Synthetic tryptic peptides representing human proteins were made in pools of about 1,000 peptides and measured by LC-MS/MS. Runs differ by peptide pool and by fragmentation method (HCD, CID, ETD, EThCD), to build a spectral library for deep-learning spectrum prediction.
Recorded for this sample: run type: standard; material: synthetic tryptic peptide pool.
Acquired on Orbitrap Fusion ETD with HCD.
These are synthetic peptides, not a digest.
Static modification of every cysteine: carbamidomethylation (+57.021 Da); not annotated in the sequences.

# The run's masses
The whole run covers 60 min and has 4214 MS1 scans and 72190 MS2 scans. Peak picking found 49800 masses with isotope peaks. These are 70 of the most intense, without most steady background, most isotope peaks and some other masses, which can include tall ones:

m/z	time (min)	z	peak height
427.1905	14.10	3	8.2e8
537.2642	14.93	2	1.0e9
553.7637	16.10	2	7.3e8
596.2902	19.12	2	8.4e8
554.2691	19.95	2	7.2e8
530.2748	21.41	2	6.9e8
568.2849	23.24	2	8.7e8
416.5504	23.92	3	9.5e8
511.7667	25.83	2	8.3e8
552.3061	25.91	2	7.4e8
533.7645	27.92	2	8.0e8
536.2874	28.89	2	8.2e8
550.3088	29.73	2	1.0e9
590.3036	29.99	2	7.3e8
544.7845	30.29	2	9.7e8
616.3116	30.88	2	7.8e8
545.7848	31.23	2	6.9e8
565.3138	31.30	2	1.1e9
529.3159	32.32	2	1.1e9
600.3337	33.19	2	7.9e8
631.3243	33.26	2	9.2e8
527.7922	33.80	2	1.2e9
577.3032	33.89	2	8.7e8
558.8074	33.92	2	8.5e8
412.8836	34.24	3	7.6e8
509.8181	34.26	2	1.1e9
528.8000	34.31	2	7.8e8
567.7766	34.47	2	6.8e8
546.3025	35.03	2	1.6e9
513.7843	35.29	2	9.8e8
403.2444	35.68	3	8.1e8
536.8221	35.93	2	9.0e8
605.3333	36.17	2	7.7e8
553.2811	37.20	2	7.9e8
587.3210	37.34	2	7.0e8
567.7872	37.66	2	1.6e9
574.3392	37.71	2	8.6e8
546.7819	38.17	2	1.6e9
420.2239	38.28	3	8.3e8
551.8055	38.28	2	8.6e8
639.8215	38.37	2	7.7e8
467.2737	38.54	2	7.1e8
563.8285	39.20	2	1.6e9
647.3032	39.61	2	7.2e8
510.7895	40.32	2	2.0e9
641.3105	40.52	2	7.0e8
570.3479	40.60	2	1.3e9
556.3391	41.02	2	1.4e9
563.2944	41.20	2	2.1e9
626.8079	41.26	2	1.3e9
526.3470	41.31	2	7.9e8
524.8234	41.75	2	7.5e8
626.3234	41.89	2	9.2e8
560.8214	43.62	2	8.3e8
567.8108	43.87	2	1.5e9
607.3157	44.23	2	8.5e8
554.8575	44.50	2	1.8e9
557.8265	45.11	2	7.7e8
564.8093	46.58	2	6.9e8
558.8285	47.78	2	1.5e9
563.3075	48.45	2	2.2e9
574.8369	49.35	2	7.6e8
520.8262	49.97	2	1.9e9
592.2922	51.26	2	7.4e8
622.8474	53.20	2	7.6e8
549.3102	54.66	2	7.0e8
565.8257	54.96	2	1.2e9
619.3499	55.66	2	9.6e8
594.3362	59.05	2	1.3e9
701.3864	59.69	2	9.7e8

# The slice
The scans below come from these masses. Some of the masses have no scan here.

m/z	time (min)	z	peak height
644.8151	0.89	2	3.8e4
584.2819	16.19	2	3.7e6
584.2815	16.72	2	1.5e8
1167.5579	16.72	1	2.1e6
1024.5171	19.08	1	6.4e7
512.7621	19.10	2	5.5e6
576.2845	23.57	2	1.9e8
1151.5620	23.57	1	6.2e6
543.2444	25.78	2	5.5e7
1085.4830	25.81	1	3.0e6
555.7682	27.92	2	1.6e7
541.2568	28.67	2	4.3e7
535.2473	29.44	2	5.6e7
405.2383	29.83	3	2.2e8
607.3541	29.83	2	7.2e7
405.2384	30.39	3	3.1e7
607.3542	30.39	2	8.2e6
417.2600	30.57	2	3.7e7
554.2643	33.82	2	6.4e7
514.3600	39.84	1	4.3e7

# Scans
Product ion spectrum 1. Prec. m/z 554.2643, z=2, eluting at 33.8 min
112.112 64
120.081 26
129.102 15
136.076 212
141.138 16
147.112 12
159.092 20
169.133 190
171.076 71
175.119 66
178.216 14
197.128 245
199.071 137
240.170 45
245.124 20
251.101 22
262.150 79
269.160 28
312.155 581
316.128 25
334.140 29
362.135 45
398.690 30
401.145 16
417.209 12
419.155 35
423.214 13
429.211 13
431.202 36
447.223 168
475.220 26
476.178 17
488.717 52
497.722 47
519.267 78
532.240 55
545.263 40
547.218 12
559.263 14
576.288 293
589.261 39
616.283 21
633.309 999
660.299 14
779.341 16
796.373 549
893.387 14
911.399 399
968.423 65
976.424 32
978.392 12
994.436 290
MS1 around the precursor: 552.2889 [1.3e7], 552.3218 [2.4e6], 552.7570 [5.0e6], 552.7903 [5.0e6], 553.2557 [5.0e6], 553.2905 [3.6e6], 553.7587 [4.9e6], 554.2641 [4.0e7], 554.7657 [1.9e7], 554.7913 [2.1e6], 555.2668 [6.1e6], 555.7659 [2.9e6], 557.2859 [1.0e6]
Candidate: [Delta:H(2)C(2)]-LGDYGGAWSR
Confidence in the match: 0.70
Other contenders: none of these [0.30]
Peak assignments: 112.11 is a1, 136.08 is imm Y, 159.09 is imm W, 169.13 is a2, 175.12 is y1, 197.13 is b2, 245.12 is y2-NH3, 262.15 is y2, 312.16 is b3, 398.69 is y7 2+, 431.20 is y3-NH3, 447.22 is a4, 475.22 is b4, 519.27 is y4, 532.24 is b5, 545.26 is precursor-H2O 2+, 559.26 is y5-NH3, 576.29 is y5, 589.26 is b6, 616.28 is y6-NH3, 633.31 is y6, 660.30 is b7, 779.34 is y7-NH3, 796.37 is y7, 893.39 is y8-H2O, 911.40 is y8, 968.42 is y9

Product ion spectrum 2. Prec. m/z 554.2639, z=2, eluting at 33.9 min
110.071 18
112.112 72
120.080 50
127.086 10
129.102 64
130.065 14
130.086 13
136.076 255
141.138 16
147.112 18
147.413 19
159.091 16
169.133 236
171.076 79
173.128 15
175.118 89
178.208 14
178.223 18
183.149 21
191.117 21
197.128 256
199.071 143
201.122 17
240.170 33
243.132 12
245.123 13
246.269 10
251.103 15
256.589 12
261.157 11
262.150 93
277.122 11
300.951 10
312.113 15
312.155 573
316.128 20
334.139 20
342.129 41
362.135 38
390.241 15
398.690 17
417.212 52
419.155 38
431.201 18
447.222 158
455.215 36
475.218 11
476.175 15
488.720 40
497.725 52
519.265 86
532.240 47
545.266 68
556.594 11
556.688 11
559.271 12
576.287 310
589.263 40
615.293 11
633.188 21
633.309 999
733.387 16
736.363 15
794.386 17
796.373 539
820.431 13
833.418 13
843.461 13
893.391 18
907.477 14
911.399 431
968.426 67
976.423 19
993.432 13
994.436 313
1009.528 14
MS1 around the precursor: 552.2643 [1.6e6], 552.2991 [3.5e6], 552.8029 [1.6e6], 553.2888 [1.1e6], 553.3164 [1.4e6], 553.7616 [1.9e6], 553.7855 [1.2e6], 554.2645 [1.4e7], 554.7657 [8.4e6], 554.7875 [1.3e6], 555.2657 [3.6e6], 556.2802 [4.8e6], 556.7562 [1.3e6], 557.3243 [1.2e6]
Candidate: [Delta:H(2)C(2)]-LGDYGGAWSR
Confidence in the match: 0.65
Other contenders: none of these [0.35]
Peak assignments: 112.11 is a1, 136.08 is imm Y, 159.09 is imm W, 169.13 is a2, 175.12 is y1, 197.13 is b2, 245.12 is y2-NH3, 262.15 is y2, 312.16 is b3, 398.69 is y7 2+, 431.20 is y3-NH3, 447.22 is a4, 475.22 is b4, 519.27 is y4, 532.24 is b5, 576.29 is y5, 589.26 is b6, 615.29 is y6-H2O, 633.31 is y6, 796.37 is y7, 893.39 is y8-H2O, 911.40 is y8, 968.43 is y9

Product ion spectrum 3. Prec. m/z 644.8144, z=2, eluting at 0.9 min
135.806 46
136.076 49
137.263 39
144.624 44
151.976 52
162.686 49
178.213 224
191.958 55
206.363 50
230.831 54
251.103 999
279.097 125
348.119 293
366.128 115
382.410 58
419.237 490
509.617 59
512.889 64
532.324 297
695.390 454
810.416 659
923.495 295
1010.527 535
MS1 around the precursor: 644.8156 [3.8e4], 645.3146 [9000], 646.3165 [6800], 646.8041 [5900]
Candidate: DYSLDYLPFR
Confidence in the match: 0.99
Other contenders: none in contention
Peak assignments: 136.08 is imm Y, 251.10 is a2, 279.10 is b2, 348.12 is b3-H2O, 366.13 is b3, 419.24 is y3, 532.32 is y4, 695.39 is y5, 810.42 is y6, 923.50 is y7, 1010.53 is y8

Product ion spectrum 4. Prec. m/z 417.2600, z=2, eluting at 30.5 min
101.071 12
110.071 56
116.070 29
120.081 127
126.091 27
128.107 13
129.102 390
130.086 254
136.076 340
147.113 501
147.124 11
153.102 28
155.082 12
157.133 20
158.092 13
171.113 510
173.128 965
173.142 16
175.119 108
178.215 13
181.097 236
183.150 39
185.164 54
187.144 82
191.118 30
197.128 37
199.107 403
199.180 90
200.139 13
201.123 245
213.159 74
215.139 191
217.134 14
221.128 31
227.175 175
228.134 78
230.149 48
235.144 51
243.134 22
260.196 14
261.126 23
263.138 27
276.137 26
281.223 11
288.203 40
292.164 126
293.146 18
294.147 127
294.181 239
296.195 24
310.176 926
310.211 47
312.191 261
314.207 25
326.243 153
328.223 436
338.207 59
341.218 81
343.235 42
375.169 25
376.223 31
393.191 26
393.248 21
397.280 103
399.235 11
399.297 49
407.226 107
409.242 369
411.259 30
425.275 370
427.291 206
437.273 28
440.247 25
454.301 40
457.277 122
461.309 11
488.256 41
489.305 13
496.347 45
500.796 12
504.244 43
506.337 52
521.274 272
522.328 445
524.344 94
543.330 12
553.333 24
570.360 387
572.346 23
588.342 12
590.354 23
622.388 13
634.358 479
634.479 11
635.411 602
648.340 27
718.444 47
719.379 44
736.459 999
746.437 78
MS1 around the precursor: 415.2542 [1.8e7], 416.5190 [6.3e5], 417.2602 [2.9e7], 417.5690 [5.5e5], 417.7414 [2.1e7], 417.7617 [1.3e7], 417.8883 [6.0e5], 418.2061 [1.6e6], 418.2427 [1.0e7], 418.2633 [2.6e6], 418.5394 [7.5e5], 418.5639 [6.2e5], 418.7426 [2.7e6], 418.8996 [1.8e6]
Candidate: PTILVYK
Confidence in the match: 0.99
Other contenders: none in contention
Peak assignments: 129.10 is y1-H2O, 130.09 is y1-NH3, 136.08 is imm Y, 147.11 is y1, 171.11 is a2, 181.10 is b2-H2O, 185.16 is internal LV-CO, 187.14 is internal TI-CO, 197.13 is internal TI-H2O, 199.11 is b2, 199.18 is internal IL-CO, 213.16 is internal LV, 215.14 is internal TI, 227.18 is internal IL, 235.14 is internal VY-CO, 263.14 is internal VY, 292.16 is y2-H2O, 293.15 is y2-NH3, 294.18 is b3-H2O, 310.18 is y2, 310.21 is internal TIL-H2O, 312.19 is b3, 326.24 is internal ILV, 328.22 is internal TIL, 376.22 is internal LVY, 397.28 is a4, 409.24 is y3, 425.28 is b4, 427.29 is internal TILV, 489.31 is internal ILVY, 496.35 is a5, 506.34 is b5-H2O, 522.33 is y4, 524.34 is b5, 635.41 is y5, 718.44 is y6-H2O, 736.46 is y6

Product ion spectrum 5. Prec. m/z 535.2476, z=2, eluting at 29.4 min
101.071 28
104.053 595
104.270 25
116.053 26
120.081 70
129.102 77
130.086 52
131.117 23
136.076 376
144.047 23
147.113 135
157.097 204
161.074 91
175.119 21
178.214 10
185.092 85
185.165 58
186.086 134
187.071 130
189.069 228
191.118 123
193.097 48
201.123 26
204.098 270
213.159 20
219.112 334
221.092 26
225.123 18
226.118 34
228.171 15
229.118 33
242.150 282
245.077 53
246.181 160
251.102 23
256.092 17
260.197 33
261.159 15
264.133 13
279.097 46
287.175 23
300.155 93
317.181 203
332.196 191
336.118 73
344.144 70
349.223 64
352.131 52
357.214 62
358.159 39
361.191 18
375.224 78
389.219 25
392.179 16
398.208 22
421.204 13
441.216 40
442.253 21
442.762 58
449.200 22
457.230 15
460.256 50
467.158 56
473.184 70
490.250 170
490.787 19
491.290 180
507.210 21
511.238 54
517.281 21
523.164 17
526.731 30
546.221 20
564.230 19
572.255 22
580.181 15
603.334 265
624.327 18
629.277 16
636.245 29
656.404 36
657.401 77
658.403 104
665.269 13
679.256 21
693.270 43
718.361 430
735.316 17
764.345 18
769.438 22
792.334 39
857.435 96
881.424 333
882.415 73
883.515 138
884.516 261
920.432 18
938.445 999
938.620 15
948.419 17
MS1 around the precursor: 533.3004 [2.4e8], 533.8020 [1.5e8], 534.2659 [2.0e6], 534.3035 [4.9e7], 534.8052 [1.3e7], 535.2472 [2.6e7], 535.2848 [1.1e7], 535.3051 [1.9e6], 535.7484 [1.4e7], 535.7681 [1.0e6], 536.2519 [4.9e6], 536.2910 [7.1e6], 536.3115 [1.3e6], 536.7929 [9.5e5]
Candidate: MGYDIDEVK
Confidence in the match: 0.99
Other contenders: none in contention
Peak assignments: 104.05 is imm M, 129.10 is y1-H2O, 130.09 is y1-NH3, 136.08 is imm Y, 147.11 is y1, 161.07 is a2, 189.07 is b2, 193.10 is internal GY-CO, 201.12 is internal DI-CO, 221.09 is internal GY, 228.17 is y2-H2O, 229.12 is internal DI, 245.08 is internal DE, 246.18 is y2, 251.10 is internal YD-CO, 279.10 is internal YD, 336.12 is internal GYD, 344.14 is internal DID, 352.13 is b3, 357.21 is y3-H2O, 358.16 is internal IDE, 375.22 is y3, 392.18 is internal YDI, 441.22 is y7 2+, 449.20 is internal GYDI, 457.23 is internal IDEV, 467.16 is b4, 473.18 is internal DIDE, 490.25 is y4, 507.21 is internal YDID, 526.73 is precursor-NH3 2+, 603.33 is y5, 718.36 is y6, 881.42 is y7, 882.42 is y7 isotope, 920.43 is y8-H2O, 938.45 is y8

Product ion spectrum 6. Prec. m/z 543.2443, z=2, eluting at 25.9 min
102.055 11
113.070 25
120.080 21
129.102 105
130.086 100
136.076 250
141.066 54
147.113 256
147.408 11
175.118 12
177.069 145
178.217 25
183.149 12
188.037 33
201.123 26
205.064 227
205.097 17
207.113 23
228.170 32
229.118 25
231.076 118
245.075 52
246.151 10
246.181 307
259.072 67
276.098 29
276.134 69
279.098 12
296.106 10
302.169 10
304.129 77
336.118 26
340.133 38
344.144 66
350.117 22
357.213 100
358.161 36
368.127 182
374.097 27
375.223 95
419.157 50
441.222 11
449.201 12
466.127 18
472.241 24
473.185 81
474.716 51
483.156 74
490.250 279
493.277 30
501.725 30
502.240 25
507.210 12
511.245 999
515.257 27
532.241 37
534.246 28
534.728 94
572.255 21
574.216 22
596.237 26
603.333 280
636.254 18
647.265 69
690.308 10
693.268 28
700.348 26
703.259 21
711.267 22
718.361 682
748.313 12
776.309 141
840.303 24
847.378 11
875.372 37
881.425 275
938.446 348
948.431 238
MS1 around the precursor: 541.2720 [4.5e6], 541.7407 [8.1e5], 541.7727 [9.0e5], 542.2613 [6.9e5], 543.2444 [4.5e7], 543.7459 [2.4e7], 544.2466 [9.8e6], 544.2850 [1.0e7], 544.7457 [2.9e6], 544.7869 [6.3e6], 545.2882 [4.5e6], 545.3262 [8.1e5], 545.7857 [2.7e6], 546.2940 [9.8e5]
Relative to scan 5, this peptide measures about 15.99 Da heavier. Shared peaks include scan 5's y1, y2, y3, y4, y5, y6, y7 and y8. Shifted by that mass: scan 5's b2 to 205.06, b3 to 368.13, b4 to 483.16.
Candidate: M[Oxidation]GYDIDEVK
Confidence in the match: 0.99
Other contenders: none in contention
Peak assignments: 102.06 is imm E, 129.10 is y1-H2O, 130.09 is y1-NH3, 136.08 is imm Y, 141.07 is b2-CH4SO, 147.11 is y1, 177.07 is a2, 201.12 is internal DI-CO, 205.06 is b2, 228.17 is y2-H2O, 229.12 is internal DI, 245.08 is internal DE, 246.18 is y2, 279.10 is internal YD, 302.17 is y5 2+, 304.13 is b3-CH4SO, 336.12 is internal GYD, 340.13 is a3, 344.14 is internal DID, 350.12 is b3-H2O, 357.21 is y3-H2O, 358.16 is internal IDE, 368.13 is b3, 375.22 is y3, 419.16 is b4-CH4SO, 449.20 is internal GYDI, 472.24 is y4-H2O, 473.19 is internal DIDE, 483.16 is b4, 490.25 is y4, 507.21 is internal YDID, 511.25 is precursor-CH4SO 2+, 532.24 is b5-CH4SO, 534.73 is precursor-NH3 2+, 596.24 is b5, 603.33 is y5, 647.27 is b6-CH4SO, 700.35 is y6-H2O, 711.27 is b6, 718.36 is y6, 776.31 is b7-CH4SO, 840.30 is b7, 875.37 is b8-CH4SO, 881.43 is y7, 938.45 is y8

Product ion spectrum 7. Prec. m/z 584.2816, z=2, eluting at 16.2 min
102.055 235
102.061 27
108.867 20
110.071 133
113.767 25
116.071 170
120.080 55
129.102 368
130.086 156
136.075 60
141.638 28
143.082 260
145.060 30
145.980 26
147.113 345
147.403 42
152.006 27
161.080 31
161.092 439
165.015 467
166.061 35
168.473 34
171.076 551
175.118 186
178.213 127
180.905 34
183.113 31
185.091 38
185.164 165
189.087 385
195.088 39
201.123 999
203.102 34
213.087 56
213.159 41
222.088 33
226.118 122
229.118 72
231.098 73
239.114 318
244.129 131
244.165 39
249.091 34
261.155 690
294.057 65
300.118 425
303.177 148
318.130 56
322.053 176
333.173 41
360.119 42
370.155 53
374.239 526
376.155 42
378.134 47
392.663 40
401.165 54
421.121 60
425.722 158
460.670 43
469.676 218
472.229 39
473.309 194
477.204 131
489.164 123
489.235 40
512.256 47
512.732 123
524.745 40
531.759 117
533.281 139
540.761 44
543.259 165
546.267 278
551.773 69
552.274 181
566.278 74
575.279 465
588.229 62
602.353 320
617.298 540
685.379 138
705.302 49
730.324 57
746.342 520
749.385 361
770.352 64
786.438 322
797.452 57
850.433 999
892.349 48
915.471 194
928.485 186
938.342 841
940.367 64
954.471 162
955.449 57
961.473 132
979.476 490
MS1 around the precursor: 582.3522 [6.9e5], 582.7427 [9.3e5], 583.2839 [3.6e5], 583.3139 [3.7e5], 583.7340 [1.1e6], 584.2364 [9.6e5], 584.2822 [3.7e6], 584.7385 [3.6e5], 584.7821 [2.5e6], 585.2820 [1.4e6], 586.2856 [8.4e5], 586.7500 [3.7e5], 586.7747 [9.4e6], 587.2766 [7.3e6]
Candidate: STETM[Oxidation]EVINK
Confidence in the match: 0.99
Other contenders: none in contention
Peak assignments: 102.06 is imm E, 129.10 is y1-H2O, 130.09 is y1-NH3, 147.11 is y1, 161.09 is a2, 171.08 is b2-H2O, 185.16 is internal VI-CO, 189.09 is b2, 201.12 is internal EV-CO, 203.10 is internal TE-CO, 213.09 is internal TE-H2O, 213.16 is internal VI, 229.12 is internal EV, 231.10 is internal TE, 244.13 is y2-NH3, 249.09 is internal TM[Oxidation], 261.16 is y2, 300.12 is b3-H2O, 318.13 is b3, 360.12 is internal ETM[Oxidation]-H2O, 374.24 is y3, 376.16 is internal M[Oxidation]EV, 378.13 is internal ETM[Oxidation], 401.17 is b4-H2O, 425.72 is y7 2+, 473.31 is y4, 477.20 is internal TM[Oxidation]EV, 489.24 is internal M[Oxidation]EVI, 531.76 is y9-H2O 2+, 540.76 is y9 2+, 552.27 is precursor-CH4SO 2+, 575.28 is precursor-H2O 2+, 602.35 is y5, 685.38 is y6-CH4SO, 730.32 is b7-CH4SO, 749.39 is y6, 786.44 is y7-CH4SO, 850.43 is y7, 915.47 is y8-CH4SO, 961.47 is y8-H2O, 979.48 is y8
Probably co-isolated: THMITHIGEK, charge 2, m/z 583.80; its peaks: 239.11 is b2, 333.17 is y3, 370.16 is b3, 797.45 is y7, 928.49 is y8

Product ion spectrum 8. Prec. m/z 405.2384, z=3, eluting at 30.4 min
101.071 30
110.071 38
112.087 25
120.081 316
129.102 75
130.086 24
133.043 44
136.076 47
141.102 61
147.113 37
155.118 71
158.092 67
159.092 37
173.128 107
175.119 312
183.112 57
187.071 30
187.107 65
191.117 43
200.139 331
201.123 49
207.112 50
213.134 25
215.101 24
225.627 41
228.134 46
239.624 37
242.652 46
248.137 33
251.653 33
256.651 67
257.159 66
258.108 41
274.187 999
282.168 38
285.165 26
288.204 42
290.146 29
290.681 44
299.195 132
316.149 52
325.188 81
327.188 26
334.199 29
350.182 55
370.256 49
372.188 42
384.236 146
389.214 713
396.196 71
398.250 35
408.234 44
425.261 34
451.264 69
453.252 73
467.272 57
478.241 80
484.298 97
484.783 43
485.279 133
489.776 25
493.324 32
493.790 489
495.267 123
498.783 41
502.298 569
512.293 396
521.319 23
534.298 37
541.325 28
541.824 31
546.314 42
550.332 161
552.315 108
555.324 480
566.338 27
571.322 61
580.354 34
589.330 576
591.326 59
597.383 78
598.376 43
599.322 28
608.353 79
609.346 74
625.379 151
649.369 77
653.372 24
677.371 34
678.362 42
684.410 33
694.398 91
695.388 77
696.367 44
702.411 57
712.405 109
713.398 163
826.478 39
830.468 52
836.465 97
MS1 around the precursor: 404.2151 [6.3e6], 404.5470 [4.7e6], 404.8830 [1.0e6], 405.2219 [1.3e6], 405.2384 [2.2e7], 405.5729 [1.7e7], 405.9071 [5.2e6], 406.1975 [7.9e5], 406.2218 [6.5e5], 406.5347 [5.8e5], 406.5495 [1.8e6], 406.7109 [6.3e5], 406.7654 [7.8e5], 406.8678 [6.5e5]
Candidate: NIRQLSLDVR
Confidence in the match: 0.99
Other contenders: none in contention
Peak assignments: 101.07 is imm Q, 112.09 is imm R-NH3, 158.09 is y1-NH3, 173.13 is internal LS-CO, 175.12 is y1, 183.11 is internal LS-H2O, 187.11 is internal DV-CO, 200.14 is a2, 201.12 is internal LS, 215.10 is internal DV, 228.13 is b2, 248.14 is b4-NH3 2+, 251.65 is y4 2+, 256.65 is b4 2+, 257.16 is y2-NH3, 274.19 is y2, 285.17 is internal RQ, 316.15 is internal SLD, 372.19 is y3-NH3, 384.24 is b3, 389.21 is y3, 398.25 is internal IRQ, 484.30 is a4, 484.78 is y8-H2O 2+, 485.28 is internal RQLS, 493.79 is y8 2+, 495.27 is b4-NH3, 502.30 is y4, 512.29 is b4, 541.33 is y9-H2O 2+, 541.82 is y9-NH3 2+, 550.33 is y9 2+, 571.32 is y5-H2O, 589.33 is y5, 597.38 is a5, 598.38 is a5 isotope, 608.35 is b5-NH3, 625.38 is b5, 684.41 is a6, 694.40 is b6-H2O, 695.39 is b6-NH3, 702.41 is y6, 712.41 is b6, 830.47 is y7

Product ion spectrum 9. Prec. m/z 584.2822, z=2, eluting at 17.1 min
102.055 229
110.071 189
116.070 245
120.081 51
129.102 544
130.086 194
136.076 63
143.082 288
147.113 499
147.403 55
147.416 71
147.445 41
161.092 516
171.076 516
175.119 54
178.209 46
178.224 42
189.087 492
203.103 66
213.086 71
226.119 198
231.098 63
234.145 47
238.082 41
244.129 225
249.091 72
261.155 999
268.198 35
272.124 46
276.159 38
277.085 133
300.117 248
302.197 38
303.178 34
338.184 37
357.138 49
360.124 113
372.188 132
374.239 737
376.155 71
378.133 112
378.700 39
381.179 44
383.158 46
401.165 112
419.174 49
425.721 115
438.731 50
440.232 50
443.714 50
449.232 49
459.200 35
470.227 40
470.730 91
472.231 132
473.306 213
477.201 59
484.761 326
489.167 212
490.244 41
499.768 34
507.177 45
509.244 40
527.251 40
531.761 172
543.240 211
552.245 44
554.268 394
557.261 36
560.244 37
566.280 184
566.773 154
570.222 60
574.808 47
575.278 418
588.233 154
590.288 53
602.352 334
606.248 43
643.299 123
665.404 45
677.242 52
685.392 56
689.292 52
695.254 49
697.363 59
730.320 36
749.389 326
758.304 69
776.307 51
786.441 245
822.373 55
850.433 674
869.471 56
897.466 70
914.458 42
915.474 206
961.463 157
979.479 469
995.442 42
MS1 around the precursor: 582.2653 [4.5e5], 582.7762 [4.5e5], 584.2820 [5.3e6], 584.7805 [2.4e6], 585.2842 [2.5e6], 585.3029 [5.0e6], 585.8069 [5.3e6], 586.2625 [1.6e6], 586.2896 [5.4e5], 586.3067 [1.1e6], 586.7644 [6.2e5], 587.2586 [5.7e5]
Same precursor as scan 7. Recurring here: scan 7's y2, y3, y4, y5, y6, y7, y7 2+ and y8.
Candidate: STETM[Oxidation]EVINK
Confidence in the match: 0.99
Other contenders: none in contention
Peak assignments: 102.06 is imm E, 129.10 is y1-H2O, 130.09 is y1-NH3, 147.11 is y1, 161.09 is a2, 171.08 is b2-H2O, 189.09 is b2, 203.10 is internal TE-CO, 213.09 is internal TE-H2O, 231.10 is internal TE, 244.13 is y2-NH3, 249.09 is internal TM[Oxidation], 261.16 is y2, 277.09 is internal M[Oxidation]E, 300.12 is b3-H2O, 360.12 is internal ETM[Oxidation]-H2O, 374.24 is y3, 376.16 is internal M[Oxidation]EV, 378.13 is internal ETM[Oxidation], 401.17 is b4-H2O, 419.17 is b4, 425.72 is y7 2+, 473.31 is y4, 477.20 is internal TM[Oxidation]EV, 490.24 is y8 2+, 507.18 is internal ETM[Oxidation]E, 531.76 is y9-H2O 2+, 575.28 is precursor-H2O 2+, 602.35 is y5, 677.24 is b6-H2O, 685.39 is y6-CH4SO, 695.25 is b6, 730.32 is b7-CH4SO, 749.39 is y6, 776.31 is b7-H2O, 786.44 is y7-CH4SO, 850.43 is y7, 915.47 is y8-CH4SO, 961.46 is y8-H2O, 979.48 is y8

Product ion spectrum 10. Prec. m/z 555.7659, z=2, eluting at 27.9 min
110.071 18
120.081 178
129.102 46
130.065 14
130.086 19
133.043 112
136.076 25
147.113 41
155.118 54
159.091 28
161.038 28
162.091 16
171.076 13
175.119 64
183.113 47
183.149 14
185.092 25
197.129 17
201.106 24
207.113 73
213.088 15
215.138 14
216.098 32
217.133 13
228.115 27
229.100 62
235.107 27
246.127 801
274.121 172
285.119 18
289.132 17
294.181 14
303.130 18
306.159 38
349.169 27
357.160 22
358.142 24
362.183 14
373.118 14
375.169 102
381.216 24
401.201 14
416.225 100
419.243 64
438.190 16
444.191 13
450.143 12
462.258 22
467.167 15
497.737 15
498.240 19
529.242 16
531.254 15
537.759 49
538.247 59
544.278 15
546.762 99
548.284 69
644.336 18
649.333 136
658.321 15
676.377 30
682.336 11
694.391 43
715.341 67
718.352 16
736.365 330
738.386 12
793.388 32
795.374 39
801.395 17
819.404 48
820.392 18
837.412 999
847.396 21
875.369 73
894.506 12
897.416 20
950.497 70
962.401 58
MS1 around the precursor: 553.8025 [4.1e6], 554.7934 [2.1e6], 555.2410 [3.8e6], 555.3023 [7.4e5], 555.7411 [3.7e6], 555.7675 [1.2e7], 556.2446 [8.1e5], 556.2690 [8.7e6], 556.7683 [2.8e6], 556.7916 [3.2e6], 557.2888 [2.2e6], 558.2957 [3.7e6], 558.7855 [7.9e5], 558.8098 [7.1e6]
Candidate: CLTSTEIMR
Confidence in the match: 0.99
Other contenders: none in contention
Peak assignments: 133.04 is a1, 175.12 is y1, 197.13 is internal LT-H2O, 215.14 is internal LT, 246.13 is a2, 274.12 is b2, 289.13 is y2-NH3, 306.16 is y2, 357.16 is b3-H2O, 375.17 is b3, 419.24 is y3, 444.19 is b4-H2O, 531.25 is y4-NH3, 546.76 is precursor-H2O 2+, 548.28 is y4, 649.33 is y5, 718.35 is y6-H2O, 736.37 is y6, 819.40 is y7-H2O, 820.39 is y7-NH3, 837.41 is y7, 950.50 is y8
Probably co-isolated: DPCFQISDK, charge 2, m/z 555.25; its peaks: 147.11 is y1, 213.09 is b2, 349.17 is y3, 373.12 is b3, 462.26 is y4, 897.42 is y7

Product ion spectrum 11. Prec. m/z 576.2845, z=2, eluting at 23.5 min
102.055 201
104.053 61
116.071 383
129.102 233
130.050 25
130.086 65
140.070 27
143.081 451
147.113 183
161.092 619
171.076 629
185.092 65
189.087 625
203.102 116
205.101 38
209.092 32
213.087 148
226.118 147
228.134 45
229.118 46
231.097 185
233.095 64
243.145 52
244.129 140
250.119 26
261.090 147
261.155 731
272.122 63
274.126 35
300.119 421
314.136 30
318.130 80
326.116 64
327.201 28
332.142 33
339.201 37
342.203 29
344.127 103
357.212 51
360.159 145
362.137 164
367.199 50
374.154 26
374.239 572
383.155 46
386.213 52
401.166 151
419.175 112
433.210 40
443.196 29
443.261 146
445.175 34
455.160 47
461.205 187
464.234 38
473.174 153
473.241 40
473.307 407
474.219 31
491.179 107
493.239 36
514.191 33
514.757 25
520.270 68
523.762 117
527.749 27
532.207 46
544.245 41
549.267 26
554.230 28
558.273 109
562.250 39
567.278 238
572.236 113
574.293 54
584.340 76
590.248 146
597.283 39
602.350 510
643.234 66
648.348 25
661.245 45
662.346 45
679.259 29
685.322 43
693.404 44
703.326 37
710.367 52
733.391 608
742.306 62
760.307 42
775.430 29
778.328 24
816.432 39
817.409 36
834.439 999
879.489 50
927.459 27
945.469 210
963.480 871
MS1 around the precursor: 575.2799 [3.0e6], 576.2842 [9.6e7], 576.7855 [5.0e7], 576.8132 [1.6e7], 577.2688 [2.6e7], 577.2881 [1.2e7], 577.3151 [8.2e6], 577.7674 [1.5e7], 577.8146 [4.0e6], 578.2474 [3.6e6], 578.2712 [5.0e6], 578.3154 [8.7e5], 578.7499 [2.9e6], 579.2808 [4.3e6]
Compared with scan 7, this peptide measures about 15.99 Da lighter. The peaks in common include scan 7's b2, b3, y1, y2, y3, y4 and y5. Shifted by that mass: scan 7's y6 to 733.39, y7 to 834.44, y8 to 963.48.
Candidate: STETMEVINK
Confidence in the match: 0.99
Other contenders: none in contention
Peak assignments: 102.06 is imm E, 104.05 is imm M, 129.10 is y1-H2O, 130.09 is y1-NH3, 147.11 is y1, 161.09 is a2, 171.08 is b2-H2O, 189.09 is b2, 203.10 is internal TE-CO, 205.10 is internal TM-CO, 213.09 is internal TE-H2O, 228.13 is internal IN, 229.12 is internal EV, 231.10 is internal TE, 233.10 is internal TM, 243.15 is y2-H2O, 244.13 is y2-NH3, 261.09 is internal ME, 261.16 is y2, 300.12 is b3-H2O, 314.14 is internal TET-H2O, 318.13 is b3, 327.20 is internal VIN, 332.14 is internal TET, 342.20 is internal EVI, 344.13 is internal ETM-H2O, 357.21 is y3-NH3, 360.16 is internal MEV, 362.14 is internal ETM, 367.20 is y6 2+, 374.24 is y3, 401.17 is b4-H2O, 419.18 is b4, 461.21 is internal TMEV, 473.24 is y8-H2O 2+, 473.31 is y4, 491.18 is internal ETME, 523.76 is y9-H2O 2+, 532.21 is b5-H2O, 567.28 is precursor-H2O 2+, 584.34 is y5-H2O, 602.35 is y5, 661.25 is b6-H2O, 679.26 is b6, 733.39 is y6, 778.33 is b7, 816.43 is y7-H2O, 817.41 is y7-NH3, 834.44 is y7, 945.47 is y8-H2O, 963.48 is y8
Probably co-isolated: LCSVHIPQAK, charge 2, m/z 576.81; its peaks: 274.13 is b2, 443.26 is y4, 597.28 is b5, 693.40 is y6, 710.37 is b6

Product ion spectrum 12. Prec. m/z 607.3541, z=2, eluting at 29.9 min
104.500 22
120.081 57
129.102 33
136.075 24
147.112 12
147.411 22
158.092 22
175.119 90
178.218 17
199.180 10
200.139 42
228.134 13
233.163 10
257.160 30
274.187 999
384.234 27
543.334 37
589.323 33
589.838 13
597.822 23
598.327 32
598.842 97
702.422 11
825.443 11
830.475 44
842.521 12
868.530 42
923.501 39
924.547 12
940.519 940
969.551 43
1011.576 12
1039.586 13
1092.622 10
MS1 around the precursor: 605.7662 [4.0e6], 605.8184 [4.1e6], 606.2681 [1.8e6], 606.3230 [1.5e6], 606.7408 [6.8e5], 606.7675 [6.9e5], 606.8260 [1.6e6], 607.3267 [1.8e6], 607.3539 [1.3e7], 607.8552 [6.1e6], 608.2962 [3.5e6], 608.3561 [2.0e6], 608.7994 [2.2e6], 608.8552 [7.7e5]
Same neutral mass as scan 8, at another charge and at about the same time. Shared peaks include scan 8's b2, b3, y1, y2 and y7.
Candidate: NIRQLSLDVR
Confidence in the match: 0.99
Other contenders: none in contention
Peak assignments: 158.09 is y1-NH3, 175.12 is y1, 200.14 is a2, 228.13 is b2, 257.16 is y2-NH3, 274.19 is y2, 384.23 is b3, 598.84 is precursor-NH3 2+, 830.48 is y7, 923.50 is b8-NH3, 940.52 is b8, 969.55 is y8-NH3, 1039.59 is b9

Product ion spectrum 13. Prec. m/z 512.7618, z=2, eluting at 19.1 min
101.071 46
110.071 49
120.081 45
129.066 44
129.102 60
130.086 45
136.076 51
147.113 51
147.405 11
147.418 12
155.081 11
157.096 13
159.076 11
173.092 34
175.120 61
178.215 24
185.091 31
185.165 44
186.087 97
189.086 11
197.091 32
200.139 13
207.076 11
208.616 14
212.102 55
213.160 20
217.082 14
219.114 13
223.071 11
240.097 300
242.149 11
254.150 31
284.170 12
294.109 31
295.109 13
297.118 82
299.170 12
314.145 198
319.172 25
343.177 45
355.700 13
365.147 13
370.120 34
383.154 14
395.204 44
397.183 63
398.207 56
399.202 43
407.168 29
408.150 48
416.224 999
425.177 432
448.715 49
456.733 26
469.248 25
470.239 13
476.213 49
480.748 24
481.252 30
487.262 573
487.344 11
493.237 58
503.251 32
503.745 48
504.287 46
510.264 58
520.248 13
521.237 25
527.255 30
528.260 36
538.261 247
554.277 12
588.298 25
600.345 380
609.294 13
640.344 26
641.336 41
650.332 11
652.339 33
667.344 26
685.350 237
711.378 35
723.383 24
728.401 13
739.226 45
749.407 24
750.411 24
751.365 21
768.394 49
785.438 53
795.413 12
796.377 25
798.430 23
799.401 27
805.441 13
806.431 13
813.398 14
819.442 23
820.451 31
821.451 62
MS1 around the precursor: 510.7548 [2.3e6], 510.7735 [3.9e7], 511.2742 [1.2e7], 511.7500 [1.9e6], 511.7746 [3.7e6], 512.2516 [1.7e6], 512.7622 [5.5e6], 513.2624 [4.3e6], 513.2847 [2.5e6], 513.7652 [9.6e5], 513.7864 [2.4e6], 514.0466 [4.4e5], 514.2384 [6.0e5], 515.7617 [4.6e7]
Candidate: [Gln->pyro-Glu]-QQGQLAPGSR
Confidence in the match: 0.99
Other contenders: none in contention
Peak assignments: 101.07 is imm Q, 155.08 is internal PG, 175.12 is y1, 186.09 is internal QG, 212.10 is a2, 223.07 is b2-NH3, 240.10 is b2, 242.15 is internal QL, 297.12 is b3, 299.17 is internal GQL, 314.15 is internal QGQ, 319.17 is y3, 355.70 is y7-H2O 2+, 397.18 is a4, 398.21 is y4-H2O, 399.20 is y4-NH3, 407.17 is b4-H2O, 408.15 is b4-NH3, 416.22 is y4, 425.18 is b4, 469.25 is y5-H2O, 470.24 is y5-NH3, 487.26 is y5, 510.26 is a5, 520.25 is b5-H2O, 521.24 is b5-NH3, 538.26 is b5, 600.35 is y6, 609.29 is b6, 711.38 is y7-NH3, 728.40 is y7, 768.39 is y8-NH3

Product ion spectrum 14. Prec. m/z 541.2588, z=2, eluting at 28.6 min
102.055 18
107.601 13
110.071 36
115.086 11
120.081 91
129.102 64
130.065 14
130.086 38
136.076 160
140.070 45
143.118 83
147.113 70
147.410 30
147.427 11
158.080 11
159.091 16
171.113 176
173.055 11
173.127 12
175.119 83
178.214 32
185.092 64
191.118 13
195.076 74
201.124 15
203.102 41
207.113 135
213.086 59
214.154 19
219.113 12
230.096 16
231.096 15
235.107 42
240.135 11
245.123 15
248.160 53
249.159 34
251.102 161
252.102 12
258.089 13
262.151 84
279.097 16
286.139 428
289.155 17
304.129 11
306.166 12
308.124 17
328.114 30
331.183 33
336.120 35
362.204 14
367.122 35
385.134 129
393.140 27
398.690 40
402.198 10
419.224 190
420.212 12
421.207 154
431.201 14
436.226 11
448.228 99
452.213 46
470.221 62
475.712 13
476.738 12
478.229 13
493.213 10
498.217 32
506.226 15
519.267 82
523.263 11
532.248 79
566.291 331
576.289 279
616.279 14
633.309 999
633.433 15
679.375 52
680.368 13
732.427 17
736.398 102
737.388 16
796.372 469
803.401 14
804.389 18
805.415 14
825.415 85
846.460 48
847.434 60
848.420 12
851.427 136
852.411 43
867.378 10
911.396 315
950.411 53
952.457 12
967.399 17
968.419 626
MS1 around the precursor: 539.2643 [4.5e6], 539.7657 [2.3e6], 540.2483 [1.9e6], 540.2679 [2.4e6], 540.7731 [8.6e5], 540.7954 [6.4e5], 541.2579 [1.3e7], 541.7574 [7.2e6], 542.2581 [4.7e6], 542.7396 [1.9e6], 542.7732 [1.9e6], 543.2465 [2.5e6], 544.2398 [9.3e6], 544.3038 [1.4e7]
Candidate: LGDYGGAWSR
Confidence in the match: 0.99
Other contenders: none in contention
Peak assignments: 136.08 is imm Y, 143.12 is a2, 159.09 is imm W, 171.11 is b2, 173.06 is internal GD, 175.12 is y1, 245.12 is y2-NH3, 251.10 is internal DY-CO, 252.10 is internal DY-CO isotope, 262.15 is y2, 279.10 is internal DY, 286.14 is b3, 336.12 is internal GDY, 393.14 is internal GDYG, 398.69 is y7 2+, 448.23 is y3, 475.71 is y9-H2O 2+, 478.23 is a5, 506.23 is b5, 519.27 is y4, 532.25 is precursor-H2O 2+, 576.29 is y5, 633.31 is y6, 796.37 is y7, 911.40 is y8, 950.41 is y9-H2O, 968.42 is y9

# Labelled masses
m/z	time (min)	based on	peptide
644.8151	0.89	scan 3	DYSLDYLPFR
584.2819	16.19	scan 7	STETM[Oxidation]EVINK
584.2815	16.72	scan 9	STETM[Oxidation]EVINK
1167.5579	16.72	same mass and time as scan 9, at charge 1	STETM[Oxidation]EVINK
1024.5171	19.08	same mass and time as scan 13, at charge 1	[Gln->pyro-Glu]-QQGQLAPGSR
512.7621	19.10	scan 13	[Gln->pyro-Glu]-QQGQLAPGSR
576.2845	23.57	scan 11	STETMEVINK
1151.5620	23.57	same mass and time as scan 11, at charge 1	STETMEVINK
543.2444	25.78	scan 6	M[Oxidation]GYDIDEVK
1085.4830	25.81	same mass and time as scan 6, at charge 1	M[Oxidation]GYDIDEVK
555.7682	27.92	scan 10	CLTSTEIMR
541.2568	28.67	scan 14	LGDYGGAWSR
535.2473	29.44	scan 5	MGYDIDEVK
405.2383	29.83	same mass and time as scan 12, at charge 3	NIRQLSLDVR
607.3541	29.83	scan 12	NIRQLSLDVR
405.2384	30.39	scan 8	NIRQLSLDVR
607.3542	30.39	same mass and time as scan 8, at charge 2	NIRQLSLDVR
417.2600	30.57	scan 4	PTILVYK
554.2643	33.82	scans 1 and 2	[Delta:H(2)C(2)]-LGDYGGAWSR (uncertain)
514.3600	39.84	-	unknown